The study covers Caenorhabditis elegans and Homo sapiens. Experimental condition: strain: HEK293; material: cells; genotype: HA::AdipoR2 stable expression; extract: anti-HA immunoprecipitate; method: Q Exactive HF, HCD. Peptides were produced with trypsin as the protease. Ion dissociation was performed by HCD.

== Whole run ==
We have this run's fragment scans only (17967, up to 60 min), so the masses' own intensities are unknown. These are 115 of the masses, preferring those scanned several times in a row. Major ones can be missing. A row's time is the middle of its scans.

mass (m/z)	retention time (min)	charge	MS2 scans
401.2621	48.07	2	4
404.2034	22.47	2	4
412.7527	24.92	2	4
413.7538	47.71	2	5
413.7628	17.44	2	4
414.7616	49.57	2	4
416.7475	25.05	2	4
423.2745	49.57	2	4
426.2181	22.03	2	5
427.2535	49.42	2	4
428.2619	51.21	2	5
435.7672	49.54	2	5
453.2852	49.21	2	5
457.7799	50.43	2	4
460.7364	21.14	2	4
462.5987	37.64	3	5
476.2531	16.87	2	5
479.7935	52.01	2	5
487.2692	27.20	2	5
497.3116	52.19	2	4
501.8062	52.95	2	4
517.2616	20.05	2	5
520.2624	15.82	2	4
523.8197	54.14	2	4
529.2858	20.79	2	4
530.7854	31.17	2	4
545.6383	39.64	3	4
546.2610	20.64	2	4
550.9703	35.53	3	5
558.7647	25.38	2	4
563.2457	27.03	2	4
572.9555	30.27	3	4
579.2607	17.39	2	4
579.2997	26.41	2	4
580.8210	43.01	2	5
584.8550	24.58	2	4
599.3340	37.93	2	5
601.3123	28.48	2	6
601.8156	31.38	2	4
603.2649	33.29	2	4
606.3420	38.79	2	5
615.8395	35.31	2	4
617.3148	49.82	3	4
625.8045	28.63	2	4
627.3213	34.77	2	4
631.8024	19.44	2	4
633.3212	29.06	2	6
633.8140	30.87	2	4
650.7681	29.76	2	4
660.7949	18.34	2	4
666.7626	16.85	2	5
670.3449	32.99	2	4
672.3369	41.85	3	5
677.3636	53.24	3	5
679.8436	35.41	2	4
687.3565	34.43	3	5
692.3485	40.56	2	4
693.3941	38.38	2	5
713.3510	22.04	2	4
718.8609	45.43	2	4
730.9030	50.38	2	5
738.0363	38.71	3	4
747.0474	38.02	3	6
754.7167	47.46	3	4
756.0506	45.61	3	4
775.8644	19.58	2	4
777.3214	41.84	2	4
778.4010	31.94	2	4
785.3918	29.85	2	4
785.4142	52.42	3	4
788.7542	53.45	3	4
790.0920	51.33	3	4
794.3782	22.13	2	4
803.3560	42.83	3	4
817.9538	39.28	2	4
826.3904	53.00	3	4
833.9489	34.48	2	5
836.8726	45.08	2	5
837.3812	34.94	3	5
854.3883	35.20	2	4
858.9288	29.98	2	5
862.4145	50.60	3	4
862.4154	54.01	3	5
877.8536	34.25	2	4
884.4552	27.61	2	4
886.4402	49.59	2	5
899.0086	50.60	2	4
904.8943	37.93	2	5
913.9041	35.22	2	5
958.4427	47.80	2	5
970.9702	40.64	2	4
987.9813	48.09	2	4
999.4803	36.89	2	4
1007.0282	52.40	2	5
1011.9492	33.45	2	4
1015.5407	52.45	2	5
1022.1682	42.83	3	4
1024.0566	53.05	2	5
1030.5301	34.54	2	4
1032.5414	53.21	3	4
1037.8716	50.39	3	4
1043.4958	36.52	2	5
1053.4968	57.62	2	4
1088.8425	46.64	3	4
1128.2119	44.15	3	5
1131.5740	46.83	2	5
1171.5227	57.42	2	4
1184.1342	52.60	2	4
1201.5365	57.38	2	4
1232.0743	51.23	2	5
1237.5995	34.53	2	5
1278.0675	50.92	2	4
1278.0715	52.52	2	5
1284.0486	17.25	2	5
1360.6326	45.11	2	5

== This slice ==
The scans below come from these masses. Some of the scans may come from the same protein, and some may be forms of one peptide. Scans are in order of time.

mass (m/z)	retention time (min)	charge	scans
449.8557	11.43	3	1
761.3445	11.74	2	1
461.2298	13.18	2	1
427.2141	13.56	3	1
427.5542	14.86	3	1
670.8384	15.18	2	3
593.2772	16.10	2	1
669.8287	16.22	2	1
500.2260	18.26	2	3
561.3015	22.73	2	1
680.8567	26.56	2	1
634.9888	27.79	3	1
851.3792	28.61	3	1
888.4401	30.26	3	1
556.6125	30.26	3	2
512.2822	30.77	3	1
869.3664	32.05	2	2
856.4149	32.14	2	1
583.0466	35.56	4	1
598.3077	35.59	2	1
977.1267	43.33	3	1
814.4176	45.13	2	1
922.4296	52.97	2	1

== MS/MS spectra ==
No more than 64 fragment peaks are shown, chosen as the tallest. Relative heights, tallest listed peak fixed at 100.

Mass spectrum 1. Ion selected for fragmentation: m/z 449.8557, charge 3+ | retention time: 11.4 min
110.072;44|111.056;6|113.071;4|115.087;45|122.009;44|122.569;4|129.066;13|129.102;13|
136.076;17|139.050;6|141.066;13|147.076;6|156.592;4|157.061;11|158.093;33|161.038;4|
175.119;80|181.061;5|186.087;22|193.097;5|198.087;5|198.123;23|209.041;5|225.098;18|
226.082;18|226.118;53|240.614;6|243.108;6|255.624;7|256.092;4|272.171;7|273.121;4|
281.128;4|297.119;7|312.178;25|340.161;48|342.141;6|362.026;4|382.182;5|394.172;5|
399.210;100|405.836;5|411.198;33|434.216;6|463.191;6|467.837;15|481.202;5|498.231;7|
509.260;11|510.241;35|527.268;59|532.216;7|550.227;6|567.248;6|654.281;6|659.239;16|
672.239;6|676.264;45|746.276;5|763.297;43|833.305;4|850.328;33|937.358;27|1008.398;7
Labelled peaks:
110.072 imm(H)
156.592 y2++
158.093 y1-NH3
175.119 y1
186.087 internal NA
198.123 a2
225.098 internal SH
226.118 b2
243.108 internal QN
255.624 y4-NH3++
273.121 internal NAS
312.178 y2
340.161 b3
382.182 y3-NH3
394.172 b4-NH3
399.210 y3
411.198 b4
481.202 b5-NH3
498.231 b5
509.260 y4-H2O
510.241 y4-NH3
527.268 y4
567.248 b6-H2O
654.281 b7-H2O
659.239 y5-NH3
676.264 y5
746.276 y6-NH3
763.297 y6
833.305 y7-NH3
850.328 y7
937.358 y8
1008.398 y9
Candidate: PQNASSSC[Methylthio]QSHR (secure)
Source protein: Filaggrin-2 (FLG2, Q5D862), a common contaminant

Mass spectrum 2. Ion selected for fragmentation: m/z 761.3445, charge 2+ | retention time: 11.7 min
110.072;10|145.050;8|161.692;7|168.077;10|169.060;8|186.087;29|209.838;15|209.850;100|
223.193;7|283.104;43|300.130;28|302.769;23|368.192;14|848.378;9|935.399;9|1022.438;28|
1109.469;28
Labelled peaks:
168.077 b2-H2O
169.060 b2-NH3
186.087 b2
283.104 b3-NH3
300.130 b3
848.378 y8
935.399 y9
1022.438 y10
1109.469 y11
Candidate: QGNLSSSGN[Deamidated]QEGSQK (uncertain) / QGNLSSSGNQ[Deamidated]EGSQK (outside chance) / QGNLSSSGNQEGSQ[Deamidated]K (outside chance)
Too few site-determining ions to place the modification firmly.
Source protein: Filaggrin-2 (FLG2, Q5D862), a common contaminant

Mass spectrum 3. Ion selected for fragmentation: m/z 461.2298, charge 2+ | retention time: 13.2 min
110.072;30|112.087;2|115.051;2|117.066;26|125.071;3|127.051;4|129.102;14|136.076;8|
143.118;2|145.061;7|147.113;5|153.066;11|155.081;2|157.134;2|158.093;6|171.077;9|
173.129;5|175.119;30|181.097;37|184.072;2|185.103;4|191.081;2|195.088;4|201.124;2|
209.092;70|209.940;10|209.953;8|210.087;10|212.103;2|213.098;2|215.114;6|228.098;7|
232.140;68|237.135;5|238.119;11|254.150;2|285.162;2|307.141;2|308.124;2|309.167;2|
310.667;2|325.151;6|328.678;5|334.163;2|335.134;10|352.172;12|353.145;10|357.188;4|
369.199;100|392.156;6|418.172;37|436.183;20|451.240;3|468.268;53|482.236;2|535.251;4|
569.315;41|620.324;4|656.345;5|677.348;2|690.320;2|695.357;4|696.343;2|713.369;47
Labelled peaks:
110.072 imm(H)
112.087 imm(R-NH3)
117.066 internal GS-CO
127.051 internal GS-H2O
145.061 internal GS
155.081 internal PG
158.093 y1-NH3
173.129 internal TV-CO
175.119 y1
181.097 a2
191.081 b2-H2O
195.088 internal HG
201.124 internal TV
209.092 b2
215.114 y2-NH3
232.140 y2
237.135 internal VH
238.119 a3
285.162 y5++
325.151 a4
328.678 y6++
335.134 b4-H2O
352.172 y3-NH3
353.145 b4
357.188 y7++
369.199 y3
436.183 b5-H2O
451.240 y4-NH3
468.268 y4
535.251 b6-H2O
569.315 y5
656.345 y6
690.320 b7
695.357 y7-H2O
696.343 y7-NH3
713.369 y7
Candidate: [Gln->pyro-Glu]-QPGSTVHGR (secure)
Source protein: Filaggrin-2 (FLG2, Q5D862), a common contaminant

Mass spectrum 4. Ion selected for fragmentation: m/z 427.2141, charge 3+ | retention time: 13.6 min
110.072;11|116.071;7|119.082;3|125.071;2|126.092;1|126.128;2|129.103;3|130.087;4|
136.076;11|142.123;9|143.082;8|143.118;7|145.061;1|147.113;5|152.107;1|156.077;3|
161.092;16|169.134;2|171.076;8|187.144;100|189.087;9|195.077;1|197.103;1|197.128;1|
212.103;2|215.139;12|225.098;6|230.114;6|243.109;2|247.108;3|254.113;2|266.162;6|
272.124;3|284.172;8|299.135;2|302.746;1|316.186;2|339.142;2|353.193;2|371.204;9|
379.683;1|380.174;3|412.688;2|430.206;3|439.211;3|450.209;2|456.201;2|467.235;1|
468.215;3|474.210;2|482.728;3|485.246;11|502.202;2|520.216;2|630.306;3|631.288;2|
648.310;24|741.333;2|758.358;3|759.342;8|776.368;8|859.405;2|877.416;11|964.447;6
Labelled peaks:
110.072 imm(H)
129.103 y1-H2O
130.087 y1-NH3
136.076 imm(Y)
147.113 y1
161.092 internal TS-CO
171.076 internal TS-H2O
187.144 a2
189.087 internal TS
197.103 internal SH-CO
197.128 b2-H2O
212.103 internal TQ-H2O
215.139 b2
225.098 internal SH
230.114 internal TQ
266.162 y2-H2O
284.172 y2
316.186 b3
339.142 internal NSH
353.193 y3-H2O
371.204 y3
379.683 y6-H2O++
380.174 y6-NH3++
430.206 y7-H2O++
439.211 y7++
467.235 y4-H2O
468.215 y4-NH3
474.210 y8-NH3++
482.728 y8++
485.246 y4
502.202 internal YNSH
631.288 y5-NH3
648.310 y5
758.358 y6-H2O
759.342 y6-NH3
776.368 y6
859.405 y7-H2O
877.416 y7
964.447 y8
Candidate: TLTSTQYNSHK (secure)

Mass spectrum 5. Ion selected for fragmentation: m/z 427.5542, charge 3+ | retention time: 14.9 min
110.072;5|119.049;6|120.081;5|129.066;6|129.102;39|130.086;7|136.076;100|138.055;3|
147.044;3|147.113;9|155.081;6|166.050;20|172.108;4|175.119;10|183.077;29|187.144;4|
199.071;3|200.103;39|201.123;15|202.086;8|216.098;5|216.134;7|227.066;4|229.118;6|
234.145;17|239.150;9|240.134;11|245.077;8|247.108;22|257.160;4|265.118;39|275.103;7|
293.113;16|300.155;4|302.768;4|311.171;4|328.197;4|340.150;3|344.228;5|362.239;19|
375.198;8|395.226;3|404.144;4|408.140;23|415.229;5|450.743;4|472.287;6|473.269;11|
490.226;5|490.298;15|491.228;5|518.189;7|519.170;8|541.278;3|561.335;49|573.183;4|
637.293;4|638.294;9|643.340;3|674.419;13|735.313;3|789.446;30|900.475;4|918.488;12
Labelled peaks:
129.102 y1-H2O
130.086 y1-NH3
136.076 imm(Y)
147.113 y1
172.108 a2
183.077 b2-NH3
200.103 b2
201.123 internal DI-CO
216.134 y2-H2O
227.066 internal ED-H2O
229.118 internal DI
234.145 y2
245.077 internal ED
257.160 internal QK
265.118 internal YE-CO
275.103 internal YE-H2O
293.113 internal YE
300.155 internal DIA
328.197 internal AQK
344.228 y3-H2O
362.239 y3
395.226 y7++
408.140 internal YED
415.229 internal AQKS
450.743 y8-H2O++
472.287 y4-H2O
473.269 y4-NH3
490.298 y4
541.278 y9++
561.335 y5
674.419 y6
789.446 y7
900.475 y8-H2O
918.488 y8
Candidate: AQYEDIAQKSK (secure)
Source protein: Keratin, type II cytoskeletal 1 (KRT1, P04264) (or a close relative), a common contaminant

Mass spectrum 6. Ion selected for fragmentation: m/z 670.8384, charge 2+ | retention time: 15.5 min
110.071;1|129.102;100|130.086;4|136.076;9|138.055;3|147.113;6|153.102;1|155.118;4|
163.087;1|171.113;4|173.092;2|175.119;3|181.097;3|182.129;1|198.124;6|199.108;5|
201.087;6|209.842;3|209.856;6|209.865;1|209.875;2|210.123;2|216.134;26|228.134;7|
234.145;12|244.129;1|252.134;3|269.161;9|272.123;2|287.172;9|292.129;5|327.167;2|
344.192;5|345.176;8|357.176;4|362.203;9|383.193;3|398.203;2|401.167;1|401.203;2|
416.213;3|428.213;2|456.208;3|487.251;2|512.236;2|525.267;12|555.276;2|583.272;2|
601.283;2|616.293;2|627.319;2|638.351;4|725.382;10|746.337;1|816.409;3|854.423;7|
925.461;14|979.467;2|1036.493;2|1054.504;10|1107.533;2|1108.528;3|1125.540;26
Labelled peaks:
129.102 y1-H2O
130.086 y1-NH3
136.076 imm(Y)
147.113 y1
173.092 internal AE-CO
198.124 b2-H2O
199.108 b2-NH3
201.087 internal AE
216.134 b2
234.145 y2
269.161 b3-H2O
272.123 internal AEA
287.172 b3
292.129 internal YQ
344.192 y3-H2O
345.176 y3-NH3
362.203 y3
398.203 b4-H2O
401.167 internal AEAE
401.203 internal AESL
416.213 b4
487.251 b5
525.267 y4
616.293 b6
627.319 y11++
638.351 y5
725.382 y6
816.409 b8
854.423 y7
925.461 y8
979.467 b9
1036.493 y9-H2O
1054.504 y9
1107.533 b10
1108.528 b10 13C
1125.540 y10
Candidate: SKAEAESLYQSK (secure)
Source protein: Keratin, type II cytoskeletal 1 (KRT1, P04264) (or a close relative), a common contaminant

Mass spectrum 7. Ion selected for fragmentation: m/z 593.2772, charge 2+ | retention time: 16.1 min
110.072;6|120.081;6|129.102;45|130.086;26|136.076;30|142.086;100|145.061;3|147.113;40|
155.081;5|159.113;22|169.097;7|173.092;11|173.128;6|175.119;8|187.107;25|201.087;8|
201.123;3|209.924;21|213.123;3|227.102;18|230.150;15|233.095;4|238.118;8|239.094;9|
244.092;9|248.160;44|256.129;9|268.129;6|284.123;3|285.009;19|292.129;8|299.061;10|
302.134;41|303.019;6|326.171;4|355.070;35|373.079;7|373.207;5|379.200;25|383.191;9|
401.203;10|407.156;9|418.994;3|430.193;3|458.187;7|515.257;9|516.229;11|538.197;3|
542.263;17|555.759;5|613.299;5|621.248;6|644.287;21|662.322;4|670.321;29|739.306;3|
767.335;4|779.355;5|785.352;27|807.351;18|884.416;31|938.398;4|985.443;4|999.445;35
Labelled peaks:
129.102 y1-H2O
130.086 y1-NH3
136.076 imm(Y)
147.113 y1
159.113 a1
230.150 y2-H2O
233.095 internal MT
244.092 internal DGA
248.160 y2
284.123 b2-H2O
292.129 internal GAY
302.134 b2
373.207 a3
379.200 y3
383.191 b3-H2O
401.203 b3
407.156 internal DGAY
516.229 b4
542.263 y4
613.299 y5
644.287 b6
670.321 y6
767.335 y7-H2O
779.355 a7
785.352 y7
807.351 b7
884.416 y8
938.398 b8
999.445 y9
Candidate: K[Carboxymethyl]DVDGAYMTK (favoured)
Source protein: Keratin, type II cytoskeletal 1 (KRT1, P04264) (or a close relative), a common contaminant, if the peptide is right

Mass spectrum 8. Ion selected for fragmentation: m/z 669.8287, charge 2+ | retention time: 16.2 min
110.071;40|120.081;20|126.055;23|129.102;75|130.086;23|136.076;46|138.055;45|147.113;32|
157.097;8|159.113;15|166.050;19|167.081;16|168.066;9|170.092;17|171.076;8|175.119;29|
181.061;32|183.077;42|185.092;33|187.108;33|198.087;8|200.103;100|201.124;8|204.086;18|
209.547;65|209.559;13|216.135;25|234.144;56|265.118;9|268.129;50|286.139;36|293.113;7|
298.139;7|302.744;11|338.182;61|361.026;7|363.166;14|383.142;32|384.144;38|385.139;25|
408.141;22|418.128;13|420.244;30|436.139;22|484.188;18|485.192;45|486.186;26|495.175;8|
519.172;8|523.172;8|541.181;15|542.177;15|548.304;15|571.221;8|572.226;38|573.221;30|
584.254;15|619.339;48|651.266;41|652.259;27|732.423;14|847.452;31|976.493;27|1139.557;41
Compared with scan 5, the neutral mass is about 58.00 Da heavier. Shared peaks include that scan's b2, y1 and y2. Moved by the same mass: that scan's y3 to 420.244, y4 to 548.304, y5 to 619.339, y6 to 732.423, y7 to 847.452.
Labelled peaks:
129.102 y1-H2O
130.086 y1-NH3
136.076 imm(Y)
147.113 y1
183.077 b2-NH3
200.103 b2
216.135 y2-H2O
234.144 y2
363.166 b3
408.141 internal YED
420.244 y3
548.304 y4
619.339 y5
732.423 y6
847.452 y7
976.493 y8
1139.557 y9
Candidate: AQYEDIAQK[Carboxymethyl]SK (favoured)
Source protein: Keratin, type II cytoskeletal 1 (KRT1, P04264) (or a close relative), a common contaminant, if the peptide is right

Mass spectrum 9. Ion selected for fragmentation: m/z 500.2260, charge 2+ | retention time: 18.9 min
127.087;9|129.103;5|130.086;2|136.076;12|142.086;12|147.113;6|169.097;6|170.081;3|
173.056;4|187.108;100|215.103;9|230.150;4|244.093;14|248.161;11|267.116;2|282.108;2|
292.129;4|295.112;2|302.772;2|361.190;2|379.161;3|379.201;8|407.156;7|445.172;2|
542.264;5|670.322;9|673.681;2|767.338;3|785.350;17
Labelled peaks:
129.103 y1-H2O
130.086 y1-NH3
136.076 imm(Y)
147.113 y1
173.056 internal DG
187.108 a2
215.103 b2
230.150 y2-H2O
244.093 internal DGA
248.161 y2
267.116 internal YM-CO
292.129 internal GAY
295.112 internal YM
361.190 y3-H2O
379.201 y3
407.156 internal DGAY
542.264 y4
670.322 y6
767.338 y7-H2O
785.350 y7
Candidate: DVDGAYMTK (secure)
Source protein: Keratin, type II cytoskeletal 1 (KRT1, P04264) (or a close relative), a common contaminant

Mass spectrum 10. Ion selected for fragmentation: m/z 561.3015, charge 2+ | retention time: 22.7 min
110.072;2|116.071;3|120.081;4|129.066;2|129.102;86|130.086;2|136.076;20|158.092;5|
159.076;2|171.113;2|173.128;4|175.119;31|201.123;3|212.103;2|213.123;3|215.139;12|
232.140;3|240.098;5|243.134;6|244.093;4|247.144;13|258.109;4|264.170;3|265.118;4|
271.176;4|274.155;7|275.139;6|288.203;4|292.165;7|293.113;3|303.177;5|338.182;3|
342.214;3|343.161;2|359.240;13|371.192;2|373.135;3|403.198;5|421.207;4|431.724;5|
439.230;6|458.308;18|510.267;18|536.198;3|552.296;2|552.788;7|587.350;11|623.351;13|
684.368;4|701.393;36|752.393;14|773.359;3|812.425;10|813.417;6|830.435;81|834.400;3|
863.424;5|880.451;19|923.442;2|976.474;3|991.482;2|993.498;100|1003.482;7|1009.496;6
Labelled peaks:
136.076 imm(Y)
158.092 y1-NH3
175.119 y1
271.176 y2-NH3
288.203 y2
342.214 y3-NH3
343.161 internal ENV
359.240 y3
552.296 p-H2O++
552.788 p-NH3++
834.400 b7
976.474 y8-NH3
993.498 y8
Candidate: KENVEYAIR (favoured)
Source protein: Transcription factor cep-1 (cep-1, Q20646, Caenorhabditis elegans), if the peptide is right
Probable second peptide in the scan: LEQEIATYR, charge 2, m/z 561.79; its peaks: b2 243.134, y2 338.182, b3 371.192, y3 439.230, y4 510.267, y5 623.351, y6 752.393, y7 880.451, y8 1009.496

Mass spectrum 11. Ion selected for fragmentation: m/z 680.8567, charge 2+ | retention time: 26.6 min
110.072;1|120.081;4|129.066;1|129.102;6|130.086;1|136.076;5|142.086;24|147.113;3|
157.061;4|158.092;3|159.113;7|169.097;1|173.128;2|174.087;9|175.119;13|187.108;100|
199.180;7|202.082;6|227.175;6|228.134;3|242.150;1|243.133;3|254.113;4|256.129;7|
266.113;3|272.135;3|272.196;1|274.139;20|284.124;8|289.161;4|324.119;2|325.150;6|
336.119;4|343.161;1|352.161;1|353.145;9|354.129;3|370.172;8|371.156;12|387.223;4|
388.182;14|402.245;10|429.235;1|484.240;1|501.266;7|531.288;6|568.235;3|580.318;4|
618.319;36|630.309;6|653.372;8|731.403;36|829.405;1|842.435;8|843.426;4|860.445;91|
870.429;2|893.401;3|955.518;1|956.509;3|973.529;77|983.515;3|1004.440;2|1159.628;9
Labelled peaks:
158.092 y1-NH3
174.087 a2
175.119 y1
202.082 b2
228.134 internal LN
243.133 internal IE
256.129 internal SK[Carboxymethyl]-H2O
272.135 y2-NH3
274.139 internal SK[Carboxymethyl]
289.161 y2
370.172 b3-H2O
371.156 b3-NH3
387.223 internal SK[Carboxymethyl]I
388.182 b3
402.245 y3
429.235 internal K[Carboxymethyl]IE
484.240 b4-NH3
501.266 b4
531.288 y4
580.318 y9++
618.319 y5
630.309 b5
731.403 y6
842.435 y7-H2O
843.426 y7-NH3
860.445 y7
955.518 y8-H2O
956.509 y8-NH3
973.529 y8
1159.628 y9
Candidate: NSK[Carboxymethyl]IEISELNR (favoured)
Source protein: Keratin, type II cytoskeletal 1 (KRT1, P04264) (or a close relative), a common contaminant, if the peptide is right

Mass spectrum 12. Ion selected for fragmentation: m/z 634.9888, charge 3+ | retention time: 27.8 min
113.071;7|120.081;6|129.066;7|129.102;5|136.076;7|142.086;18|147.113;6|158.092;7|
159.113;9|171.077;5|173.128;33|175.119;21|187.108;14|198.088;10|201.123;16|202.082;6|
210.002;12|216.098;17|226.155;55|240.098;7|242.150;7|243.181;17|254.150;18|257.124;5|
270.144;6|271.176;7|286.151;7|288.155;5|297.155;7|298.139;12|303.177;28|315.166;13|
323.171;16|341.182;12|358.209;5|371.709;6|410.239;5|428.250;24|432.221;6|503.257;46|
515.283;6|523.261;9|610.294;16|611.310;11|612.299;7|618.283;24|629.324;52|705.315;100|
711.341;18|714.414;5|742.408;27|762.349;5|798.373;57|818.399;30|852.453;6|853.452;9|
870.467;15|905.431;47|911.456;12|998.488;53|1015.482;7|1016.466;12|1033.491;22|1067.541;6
Labelled peaks:
158.092 y1-NH3
159.113 a1
173.128 internal IS-CO
175.119 y1
198.088 internal QS-H2O
201.123 internal IS
202.082 internal SN
216.098 internal QS
242.150 internal QI
257.124 internal QQ
270.144 internal SIS-H2O
286.151 y2-NH3
288.155 internal SIS
297.155 b2-H2O
298.139 b2-NH3
303.177 y2
315.166 b2
371.709 b6++
410.239 b3-H2O
428.250 b3
432.221 y3
503.257 y4
515.283 b4
611.310 b5-H2O
612.299 b5-NH3
618.283 y5
629.324 b5
705.315 y6
714.414 a6
742.408 b6
818.399 y7
852.453 b7-H2O
870.467 b7
905.431 y8
1015.482 y9-H2O
1016.466 y9-NH3
1033.491 y9
1067.541 b9-H2O
Candidate: K[Carboxymethyl]QISNLQQSISDAEQR (favoured)
Source protein: Keratin, type II cytoskeletal 1 (KRT1, P04264) (or a close relative), a common contaminant, if the peptide is right

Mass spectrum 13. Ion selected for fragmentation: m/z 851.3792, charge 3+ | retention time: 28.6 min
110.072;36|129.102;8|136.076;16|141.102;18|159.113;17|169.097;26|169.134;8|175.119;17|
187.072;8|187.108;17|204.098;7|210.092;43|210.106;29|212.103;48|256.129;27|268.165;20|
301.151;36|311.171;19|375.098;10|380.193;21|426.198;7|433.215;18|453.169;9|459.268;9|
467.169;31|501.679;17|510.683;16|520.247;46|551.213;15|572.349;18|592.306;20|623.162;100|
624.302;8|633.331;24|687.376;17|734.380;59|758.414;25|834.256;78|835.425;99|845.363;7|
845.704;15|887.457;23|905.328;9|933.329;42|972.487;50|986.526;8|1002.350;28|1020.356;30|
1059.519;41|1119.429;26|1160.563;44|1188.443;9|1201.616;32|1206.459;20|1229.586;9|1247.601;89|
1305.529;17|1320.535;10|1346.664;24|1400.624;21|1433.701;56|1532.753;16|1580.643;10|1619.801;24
Labelled peaks:
110.072 imm(H)
141.102 internal AP-CO
159.113 internal VS-CO
169.097 internal AP
175.119 y1
187.108 internal VS
212.103 internal PN
301.151 internal NVS
311.171 internal PNV
433.215 y5
520.247 y6
623.162 b6
624.302 y13++
633.331 y7
734.380 y8
834.256 b8
835.425 y9
845.704 p-NH3+++
905.328 a9
933.329 b9
972.487 y10
1002.350 b10-H2O
1020.356 b10
1059.519 y11
1119.429 b11
1160.563 y12
1188.443 b12-H2O
1206.459 b12
1229.586 y13-H2O
1247.601 y13
1305.529 b13
1346.664 y14
1433.701 y15
1532.753 y16
1580.643 b16
1619.801 y17
Candidate: M[Oxidation]SGE[Dehydrated]C[Methylthio]APNVSVSVSTSHTTISGGGSR (uncertain) / M[Oxidation]S[Dehydrated]GEC[Methylthio]APNVSVSVSTSHTTISGGGSR (outside chance)
Too few site-determining ions to place the modification firmly.
Source protein: Keratin, type II cytoskeletal 1 (KRT1, P04264) (or a close relative), a common contaminant

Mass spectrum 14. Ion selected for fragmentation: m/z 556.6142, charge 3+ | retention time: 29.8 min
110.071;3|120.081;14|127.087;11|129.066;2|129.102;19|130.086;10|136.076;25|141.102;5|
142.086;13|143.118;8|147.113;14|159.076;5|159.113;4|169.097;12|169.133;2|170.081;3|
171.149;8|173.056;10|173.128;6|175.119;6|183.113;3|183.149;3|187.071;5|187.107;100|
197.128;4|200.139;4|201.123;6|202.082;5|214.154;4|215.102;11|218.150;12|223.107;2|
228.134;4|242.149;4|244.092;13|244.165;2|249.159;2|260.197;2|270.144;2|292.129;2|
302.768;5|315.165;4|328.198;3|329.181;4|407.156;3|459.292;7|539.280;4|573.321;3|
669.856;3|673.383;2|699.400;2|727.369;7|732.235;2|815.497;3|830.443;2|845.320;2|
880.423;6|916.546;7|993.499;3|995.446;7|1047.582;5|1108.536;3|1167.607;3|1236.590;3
Against scan 9, this peptide measures about 668.38 Da heavier. Shared peaks include scan 9's b2 and y1. Moved by the same mass: that scan's y2 to 916.546 (y8 here), y3 to 1047.582 (y9 here).
Labelled peaks:
129.066 internal GA
129.102 y1-H2O
130.086 y1-NH3
136.076 imm(Y)
147.113 y1
173.056 internal DG
187.107 a2
200.139 y2-H2O
201.123 y2-NH3
214.154 internal LQ-CO
215.102 b2
218.150 y2
242.149 internal LQ
244.092 internal DGA
244.165 internal TK[Methyl]
292.129 internal GAY
328.198 y3-H2O
329.181 y3-NH3
407.156 internal DGAY
459.292 y4
669.856 y12++
673.383 y6
727.369 y13++
815.497 y7
916.546 y8
995.446 b9
1047.582 y9
Candidate: DVDGAYMTK[Methyl]VDLQAK (probable)
Source protein: Keratin, type II cytoskeletal 1 (KRT1, P04264) (or a close relative), a common contaminant

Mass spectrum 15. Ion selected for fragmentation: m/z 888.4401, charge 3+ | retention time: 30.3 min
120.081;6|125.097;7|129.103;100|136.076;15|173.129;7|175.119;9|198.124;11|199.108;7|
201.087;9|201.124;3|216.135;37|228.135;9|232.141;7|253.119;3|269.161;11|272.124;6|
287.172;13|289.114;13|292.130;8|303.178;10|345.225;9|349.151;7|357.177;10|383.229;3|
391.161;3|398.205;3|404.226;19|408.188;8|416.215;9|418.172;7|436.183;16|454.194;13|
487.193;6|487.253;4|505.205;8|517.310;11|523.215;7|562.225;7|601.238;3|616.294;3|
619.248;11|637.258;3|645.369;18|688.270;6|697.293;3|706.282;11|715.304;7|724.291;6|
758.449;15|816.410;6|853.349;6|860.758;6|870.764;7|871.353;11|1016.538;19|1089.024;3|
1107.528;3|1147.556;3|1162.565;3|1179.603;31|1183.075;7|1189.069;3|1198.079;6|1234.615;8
Relative to scan 6, the neutral mass is about 1322.64 Da heavier. Shared peaks include scan 6's b2, b3, b4, b5, b6, b8 and b10.
Labelled peaks:
136.076 imm(Y)
173.129 internal SL-CO
175.119 y1
198.124 b2-H2O
199.108 b2-NH3
201.087 internal AE
201.124 internal SL
216.135 b2
232.141 y2
269.161 b3-H2O
272.124 internal AEA
287.172 b3
292.130 internal YQ
303.178 y3
398.205 b4-H2O
404.226 y4
416.215 b4
487.253 b5
517.310 y5
616.294 b6
645.369 y6
758.449 y7
816.410 b8
1016.538 y9
1107.528 b10
1162.565 y10-NH3
1179.603 y10
1189.069 y19++
Candidate: SKAEAESLYQSK[Hex]YEELQITAGR (probable)
Source protein: Keratin, type II cytoskeletal 1 (KRT1, P04264) (or a close relative), a common contaminant

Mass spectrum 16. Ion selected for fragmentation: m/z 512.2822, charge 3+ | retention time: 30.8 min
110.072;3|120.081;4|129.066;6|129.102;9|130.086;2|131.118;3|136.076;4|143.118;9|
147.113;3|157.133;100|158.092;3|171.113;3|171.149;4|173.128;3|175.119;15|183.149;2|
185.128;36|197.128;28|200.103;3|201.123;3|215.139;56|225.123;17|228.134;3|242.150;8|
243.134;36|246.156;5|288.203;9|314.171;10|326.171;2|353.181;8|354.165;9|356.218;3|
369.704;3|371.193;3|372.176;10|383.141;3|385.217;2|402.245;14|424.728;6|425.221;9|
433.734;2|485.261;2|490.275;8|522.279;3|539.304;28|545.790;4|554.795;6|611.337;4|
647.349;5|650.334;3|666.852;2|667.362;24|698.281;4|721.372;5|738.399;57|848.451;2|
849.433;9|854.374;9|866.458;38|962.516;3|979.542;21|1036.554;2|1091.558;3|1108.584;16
Labelled peaks: -
Candidate: not identified

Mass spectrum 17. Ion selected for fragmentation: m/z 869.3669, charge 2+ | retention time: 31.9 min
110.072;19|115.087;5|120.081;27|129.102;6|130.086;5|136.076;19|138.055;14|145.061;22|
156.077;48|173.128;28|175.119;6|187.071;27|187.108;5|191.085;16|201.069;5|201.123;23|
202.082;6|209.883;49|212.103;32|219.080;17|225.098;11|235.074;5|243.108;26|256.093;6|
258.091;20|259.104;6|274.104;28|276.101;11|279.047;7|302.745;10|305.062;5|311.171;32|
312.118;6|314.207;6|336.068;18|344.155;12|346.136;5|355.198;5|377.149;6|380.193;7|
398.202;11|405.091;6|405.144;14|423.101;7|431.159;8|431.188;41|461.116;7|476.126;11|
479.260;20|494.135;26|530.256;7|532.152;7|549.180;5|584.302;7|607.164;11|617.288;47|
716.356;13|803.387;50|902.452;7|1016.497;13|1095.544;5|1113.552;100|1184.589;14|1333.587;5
Labelled peaks:
110.072 imm(H)
145.061 internal SG
156.077 y1
187.071 internal GE
187.108 internal VS
191.085 a2
201.069 b2-H2O
212.103 internal PN
219.080 b2
225.098 y2-H2O
243.108 y2
256.093 internal SGE-H2O
258.091 b3-H2O
274.104 internal SGE
276.101 b3
279.047 internal EC[Methylthio]
311.171 internal PNV
336.068 internal GEC[Methylthio]
344.155 y3
377.149 a4
398.202 internal PNVS
405.144 b4
423.101 internal SGEC[Methylthio]
431.188 y4
530.256 y5
584.302 internal PNVSVS
607.164 b6-H2O
617.288 y6
716.356 y7
803.387 y8
902.452 y9
1016.497 y10
1095.544 y11-H2O
1113.552 y11
1184.589 y12
1333.587 y13
Candidate: MSGEC[Methylthio]APNVSVSVSTSH (secure)
Source protein: Keratin, type II cytoskeletal 1 (KRT1, P04264) (or a close relative), a common contaminant

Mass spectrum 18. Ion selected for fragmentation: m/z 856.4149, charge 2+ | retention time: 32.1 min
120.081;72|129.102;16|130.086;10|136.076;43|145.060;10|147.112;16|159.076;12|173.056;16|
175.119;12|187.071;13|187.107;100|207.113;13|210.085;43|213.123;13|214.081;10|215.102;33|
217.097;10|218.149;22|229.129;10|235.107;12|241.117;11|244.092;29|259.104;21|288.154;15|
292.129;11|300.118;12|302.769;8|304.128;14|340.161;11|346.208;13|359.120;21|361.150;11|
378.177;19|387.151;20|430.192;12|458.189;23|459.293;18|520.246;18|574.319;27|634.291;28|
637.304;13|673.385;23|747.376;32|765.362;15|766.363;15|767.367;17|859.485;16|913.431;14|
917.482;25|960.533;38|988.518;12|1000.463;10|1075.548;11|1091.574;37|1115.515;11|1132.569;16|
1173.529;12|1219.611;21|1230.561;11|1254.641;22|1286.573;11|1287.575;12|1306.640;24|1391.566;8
Relative to scan 14, this peptide measures about 43.99 Da heavier. Recurring here: that scan's b2, y1, y2, y4 and y6. Moved by the same mass: scan 14's y7 to 859.485, y8 to 960.533, y9 to 1091.574.
Labelled peaks:
129.102 y1-H2O
130.086 y1-NH3
136.076 imm(Y)
147.112 y1
187.107 a2
215.102 b2
218.149 y2
244.092 internal DGA
292.129 internal GAY
346.208 y3
387.151 b4
430.192 a5
458.189 b5
459.293 y4
574.319 y5
673.385 y6
859.485 y7
960.533 y8
1091.574 y9
1254.641 y10
Candidate: DVDGAYMTK[Carboxymethyl]VDLQAK (favoured)
Source protein: Keratin, type II cytoskeletal 1 (KRT1, P04264) (or a close relative), a common contaminant, if the peptide is right

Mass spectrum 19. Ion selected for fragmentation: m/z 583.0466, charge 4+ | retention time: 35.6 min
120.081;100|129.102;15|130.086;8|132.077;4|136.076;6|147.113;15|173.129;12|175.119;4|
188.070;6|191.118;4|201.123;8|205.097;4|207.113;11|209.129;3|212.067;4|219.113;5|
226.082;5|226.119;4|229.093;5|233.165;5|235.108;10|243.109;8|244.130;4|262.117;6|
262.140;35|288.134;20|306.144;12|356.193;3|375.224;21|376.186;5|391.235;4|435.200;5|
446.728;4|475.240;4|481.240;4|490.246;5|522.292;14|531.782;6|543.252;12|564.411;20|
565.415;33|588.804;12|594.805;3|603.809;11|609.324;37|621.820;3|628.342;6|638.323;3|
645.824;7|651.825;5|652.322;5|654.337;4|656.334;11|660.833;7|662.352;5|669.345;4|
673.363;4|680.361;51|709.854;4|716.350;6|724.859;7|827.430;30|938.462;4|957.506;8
Labelled peaks:
120.081 imm(F)
129.102 y1-H2O
130.086 y1-NH3
147.113 y1
173.129 internal SL-CO
191.118 internal FA-CO
201.123 internal SL
207.113 internal SF-CO
219.113 internal FA
229.093 internal NN
235.108 internal SF
243.109 internal NQ
244.130 y2-H2O
262.140 y2
288.134 internal FAS-H2O
306.144 internal FAS
375.224 y3
376.186 internal FID
522.292 y4
543.252 b4
609.324 y5
621.820 b9-H2O++
628.342 a5
638.323 b5-H2O
652.322 b15+++
656.334 b5
662.352 y6-H2O
680.361 y6
827.430 y7
938.462 y8-NH3
Candidate: EREQIK[Hex]SLNNQFASFIDK (probable)
Source protein: Keratin, type II cytoskeletal 1 (KRT1, P04264) (or a close relative), a common contaminant

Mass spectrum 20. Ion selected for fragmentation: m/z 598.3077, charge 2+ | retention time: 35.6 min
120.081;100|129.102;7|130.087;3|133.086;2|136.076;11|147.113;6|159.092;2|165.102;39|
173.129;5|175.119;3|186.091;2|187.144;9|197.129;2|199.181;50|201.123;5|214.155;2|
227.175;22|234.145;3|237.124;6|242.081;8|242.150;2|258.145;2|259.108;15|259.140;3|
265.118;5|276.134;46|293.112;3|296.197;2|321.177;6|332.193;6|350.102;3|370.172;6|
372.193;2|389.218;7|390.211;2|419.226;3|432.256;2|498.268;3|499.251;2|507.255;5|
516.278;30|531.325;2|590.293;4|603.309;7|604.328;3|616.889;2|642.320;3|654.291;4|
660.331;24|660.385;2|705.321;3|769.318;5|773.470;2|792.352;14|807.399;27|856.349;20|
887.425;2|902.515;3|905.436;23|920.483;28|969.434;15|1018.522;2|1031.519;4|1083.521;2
Labelled peaks:
120.081 imm(F)
129.102 y1-H2O
130.087 y1-NH3
147.113 y1
214.155 internal QL-CO
242.150 internal QL
258.145 y2-NH3
259.108 b2-NH3
276.134 b2
332.193 y3
370.172 internal PSGQ
372.193 b3-NH3
389.218 b3
419.226 y4
498.268 y5-H2O
499.251 y5-NH3
516.278 y5
603.309 y6
642.320 y7-H2O
660.331 y7
807.399 y8
920.483 y9
1031.519 y10-NH3
Candidate: FQLFGSPSGQK (probable)
Source protein: Lactotransferrin (LTF, P02788)

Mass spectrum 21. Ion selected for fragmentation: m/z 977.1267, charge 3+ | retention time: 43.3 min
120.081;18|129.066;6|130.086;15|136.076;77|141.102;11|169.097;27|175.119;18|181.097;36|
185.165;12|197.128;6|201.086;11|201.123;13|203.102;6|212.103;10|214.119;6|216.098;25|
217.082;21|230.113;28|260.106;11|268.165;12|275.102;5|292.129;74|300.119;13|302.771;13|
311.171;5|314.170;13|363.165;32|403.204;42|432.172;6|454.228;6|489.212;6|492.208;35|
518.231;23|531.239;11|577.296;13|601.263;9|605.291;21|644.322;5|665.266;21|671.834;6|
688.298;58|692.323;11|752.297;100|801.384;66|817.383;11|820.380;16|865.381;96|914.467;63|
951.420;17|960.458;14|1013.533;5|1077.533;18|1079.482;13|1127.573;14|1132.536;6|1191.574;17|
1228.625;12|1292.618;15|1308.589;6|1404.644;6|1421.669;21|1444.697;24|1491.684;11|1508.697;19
Labelled peaks:
136.076 imm(Y)
175.119 y1
201.086 internal AE
201.123 internal LS
212.103 internal QT-H2O
214.119 internal NV
216.098 internal SQ
217.082 internal SE
230.113 internal QT
260.106 internal QM
275.102 b2-NH3
292.129 b2
314.170 internal AEL
363.165 b3
403.204 y3
432.172 internal SETN
489.212 internal QMQT
492.208 b4
518.231 y4
577.296 a5
601.263 y5-CH4SO
605.291 b5
665.266 y5
688.298 y6-CH4SO
692.323 b6
752.297 y6
801.384 y7-CH4SO
820.380 b7
865.381 y7
914.467 y8-CH4SO
951.420 b8
960.458 y8-H2O
1013.533 y9-CH4SO
1077.533 y9
1079.482 b9
1127.573 y10-CH4SO
1191.574 y10
1228.625 y11-CH4SO
1292.618 y11
1308.589 b11
1404.644 b12-NH3
1421.669 b12
1444.697 y13-CH4SO
1491.684 b13-NH3
1508.697 b13
Candidate: YQAELSQMQTQISETNVILSM[Oxidation]DNNR (secure)
Source protein: Keratin, type II cytoskeletal 1 (KRT1, P04264) (or a close relative), a common contaminant

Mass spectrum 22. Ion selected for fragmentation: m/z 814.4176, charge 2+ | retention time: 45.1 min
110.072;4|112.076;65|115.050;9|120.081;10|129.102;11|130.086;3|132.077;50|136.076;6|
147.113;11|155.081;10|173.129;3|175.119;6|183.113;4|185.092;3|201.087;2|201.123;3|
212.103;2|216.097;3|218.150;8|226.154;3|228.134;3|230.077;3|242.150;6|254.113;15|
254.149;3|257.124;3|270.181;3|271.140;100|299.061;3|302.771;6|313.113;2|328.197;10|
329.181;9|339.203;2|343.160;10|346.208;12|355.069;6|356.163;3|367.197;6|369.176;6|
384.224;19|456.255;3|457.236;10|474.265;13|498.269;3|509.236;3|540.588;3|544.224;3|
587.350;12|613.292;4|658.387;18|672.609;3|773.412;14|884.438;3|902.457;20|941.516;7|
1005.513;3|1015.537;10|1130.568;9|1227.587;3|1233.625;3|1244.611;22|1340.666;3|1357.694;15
Labelled peaks:
129.102 y1-H2O
130.086 y1-NH3
147.113 y1
201.123 y2-NH3
218.150 y2
228.134 internal LN
230.077 internal ND
242.150 internal LQ
254.113 b2-NH3
257.124 internal QQ
270.181 internal K[Formyl]L
271.140 b2
328.197 y3-H2O
329.181 y3-NH3
343.160 internal LND
346.208 y3
367.197 b3-NH3
384.224 b3
456.255 y4-H2O
457.236 y4-NH3
474.265 y4
498.269 b4
587.350 y5
613.292 b5
658.387 y6
773.412 y7
902.457 y8
1015.537 y9
1130.568 y10
1227.587 y11-NH3
1244.611 y11
1340.666 y12-NH3
1357.694 y12
Candidate: NK[Formyl]LNDLEDALQQAK (probable)
Source protein: Keratin, type II cytoskeletal 1 (KRT1, P04264) (or a close relative), a common contaminant

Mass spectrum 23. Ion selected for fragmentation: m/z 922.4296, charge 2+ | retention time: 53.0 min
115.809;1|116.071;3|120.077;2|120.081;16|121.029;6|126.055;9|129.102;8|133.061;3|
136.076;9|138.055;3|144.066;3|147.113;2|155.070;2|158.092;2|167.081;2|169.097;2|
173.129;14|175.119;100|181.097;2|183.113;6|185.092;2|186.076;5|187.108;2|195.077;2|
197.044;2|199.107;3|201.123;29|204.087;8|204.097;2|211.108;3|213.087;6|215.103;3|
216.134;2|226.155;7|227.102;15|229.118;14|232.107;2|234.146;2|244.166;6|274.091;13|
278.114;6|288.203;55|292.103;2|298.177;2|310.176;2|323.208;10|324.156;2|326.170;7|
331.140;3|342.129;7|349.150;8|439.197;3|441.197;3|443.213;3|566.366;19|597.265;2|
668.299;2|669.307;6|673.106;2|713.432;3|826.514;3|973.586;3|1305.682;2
Labelled peaks:
120.081 imm(F)
158.092 y1-NH3
175.119 y1
185.092 internal DP-CO
187.108 internal VD-CO
199.107 internal PE-CO
201.123 a2
211.108 b2-H2O
213.087 internal DP
215.103 internal VD
227.102 internal PE
229.118 b2
288.203 y2
310.176 b3-H2O
326.170 internal PEV
342.129 internal DPE
439.197 y3
441.197 internal VDPE
443.213 b4
597.265 y5
668.299 y6
669.307 b6
Candidate: EVVDPEVFFNATGC[Trioxidation]LR (probable)
Source protein: Plakophilin-1 (PKP1, Q13835)

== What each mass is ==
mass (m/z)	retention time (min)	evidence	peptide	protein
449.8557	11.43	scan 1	PQNASSSC[Methylthio]QSHR	FLG2, a contaminant
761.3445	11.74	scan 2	QGNLSSSGN[Deamidated]QEGSQK (site uncertain)	FLG2, a contaminant
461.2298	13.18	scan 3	[Gln->pyro-Glu]-QPGSTVHGR	FLG2, a contaminant
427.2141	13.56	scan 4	TLTSTQYNSHK	-
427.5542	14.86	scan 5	AQYEDIAQKSK	KRT1 (or a close relative), a contaminant
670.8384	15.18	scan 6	SKAEAESLYQSK	KRT1 (or a close relative), a contaminant
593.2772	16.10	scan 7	K[Carboxymethyl]DVDGAYMTK (uncertain)	KRT1 (or a close relative), a contaminant, if the peptide is right
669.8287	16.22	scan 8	AQYEDIAQK[Carboxymethyl]SK (uncertain)	KRT1 (or a close relative), a contaminant, if the peptide is right
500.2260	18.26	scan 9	DVDGAYMTK	KRT1 (or a close relative), a contaminant
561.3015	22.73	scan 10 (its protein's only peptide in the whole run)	KENVEYAIR (uncertain)	cep-1, if the peptide is right (rests on one peptide)
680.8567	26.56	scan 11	NSK[Carboxymethyl]IEISELNR (uncertain)	KRT1 (or a close relative), a contaminant, if the peptide is right
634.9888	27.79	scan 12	K[Carboxymethyl]QISNLQQSISDAEQR (uncertain)	KRT1 (or a close relative), a contaminant, if the peptide is right
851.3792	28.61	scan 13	M[Oxidation]SGE[Dehydrated]C[Methylthio]APNVSVSVSTSHTTISGGGSR (site uncertain)	KRT1 (or a close relative), a contaminant
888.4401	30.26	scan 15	SKAEAESLYQSK[Hex]YEELQITAGR	KRT1 (or a close relative), a contaminant
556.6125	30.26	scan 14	DVDGAYMTK[Methyl]VDLQAK	KRT1 (or a close relative), a contaminant
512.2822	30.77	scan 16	unlabelled	-
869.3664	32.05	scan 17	MSGEC[Methylthio]APNVSVSVSTSH	KRT1 (or a close relative), a contaminant
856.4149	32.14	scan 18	DVDGAYMTK[Carboxymethyl]VDLQAK (uncertain)	KRT1 (or a close relative), a contaminant, if the peptide is right
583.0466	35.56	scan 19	EREQIK[Hex]SLNNQFASFIDK	KRT1 (or a close relative), a contaminant
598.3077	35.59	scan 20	FQLFGSPSGQK	LTF
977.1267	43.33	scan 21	YQAELSQMQTQISETNVILSM[Oxidation]DNNR	KRT1 (or a close relative), a contaminant
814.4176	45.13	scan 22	NK[Formyl]LNDLEDALQQAK	KRT1 (or a close relative), a contaminant
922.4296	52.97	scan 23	EVVDPEVFFNATGC[Trioxidation]LR	PKP1

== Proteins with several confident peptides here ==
- Scans 1, 2 and 3: 3 peptides of Filaggrin-2 (FLG2, Q5D862), a common contaminant. These scans cover residues 165-179, 291-302 and 2285-2293 of its 2391 residues.
- Scans 5, 6, 9, 13, 14, 15, 17, 19, 21 and 22: 10 peptides of Keratin, type II cytoskeletal 1 (KRT1, P04264), a common contaminant. These scans cover residues 180-197, 290-304, 319-343, 356-386, 442-455 and 493-518 of its 644 residues. Scans 7, 8, 11, 12 and 18 may belong here too.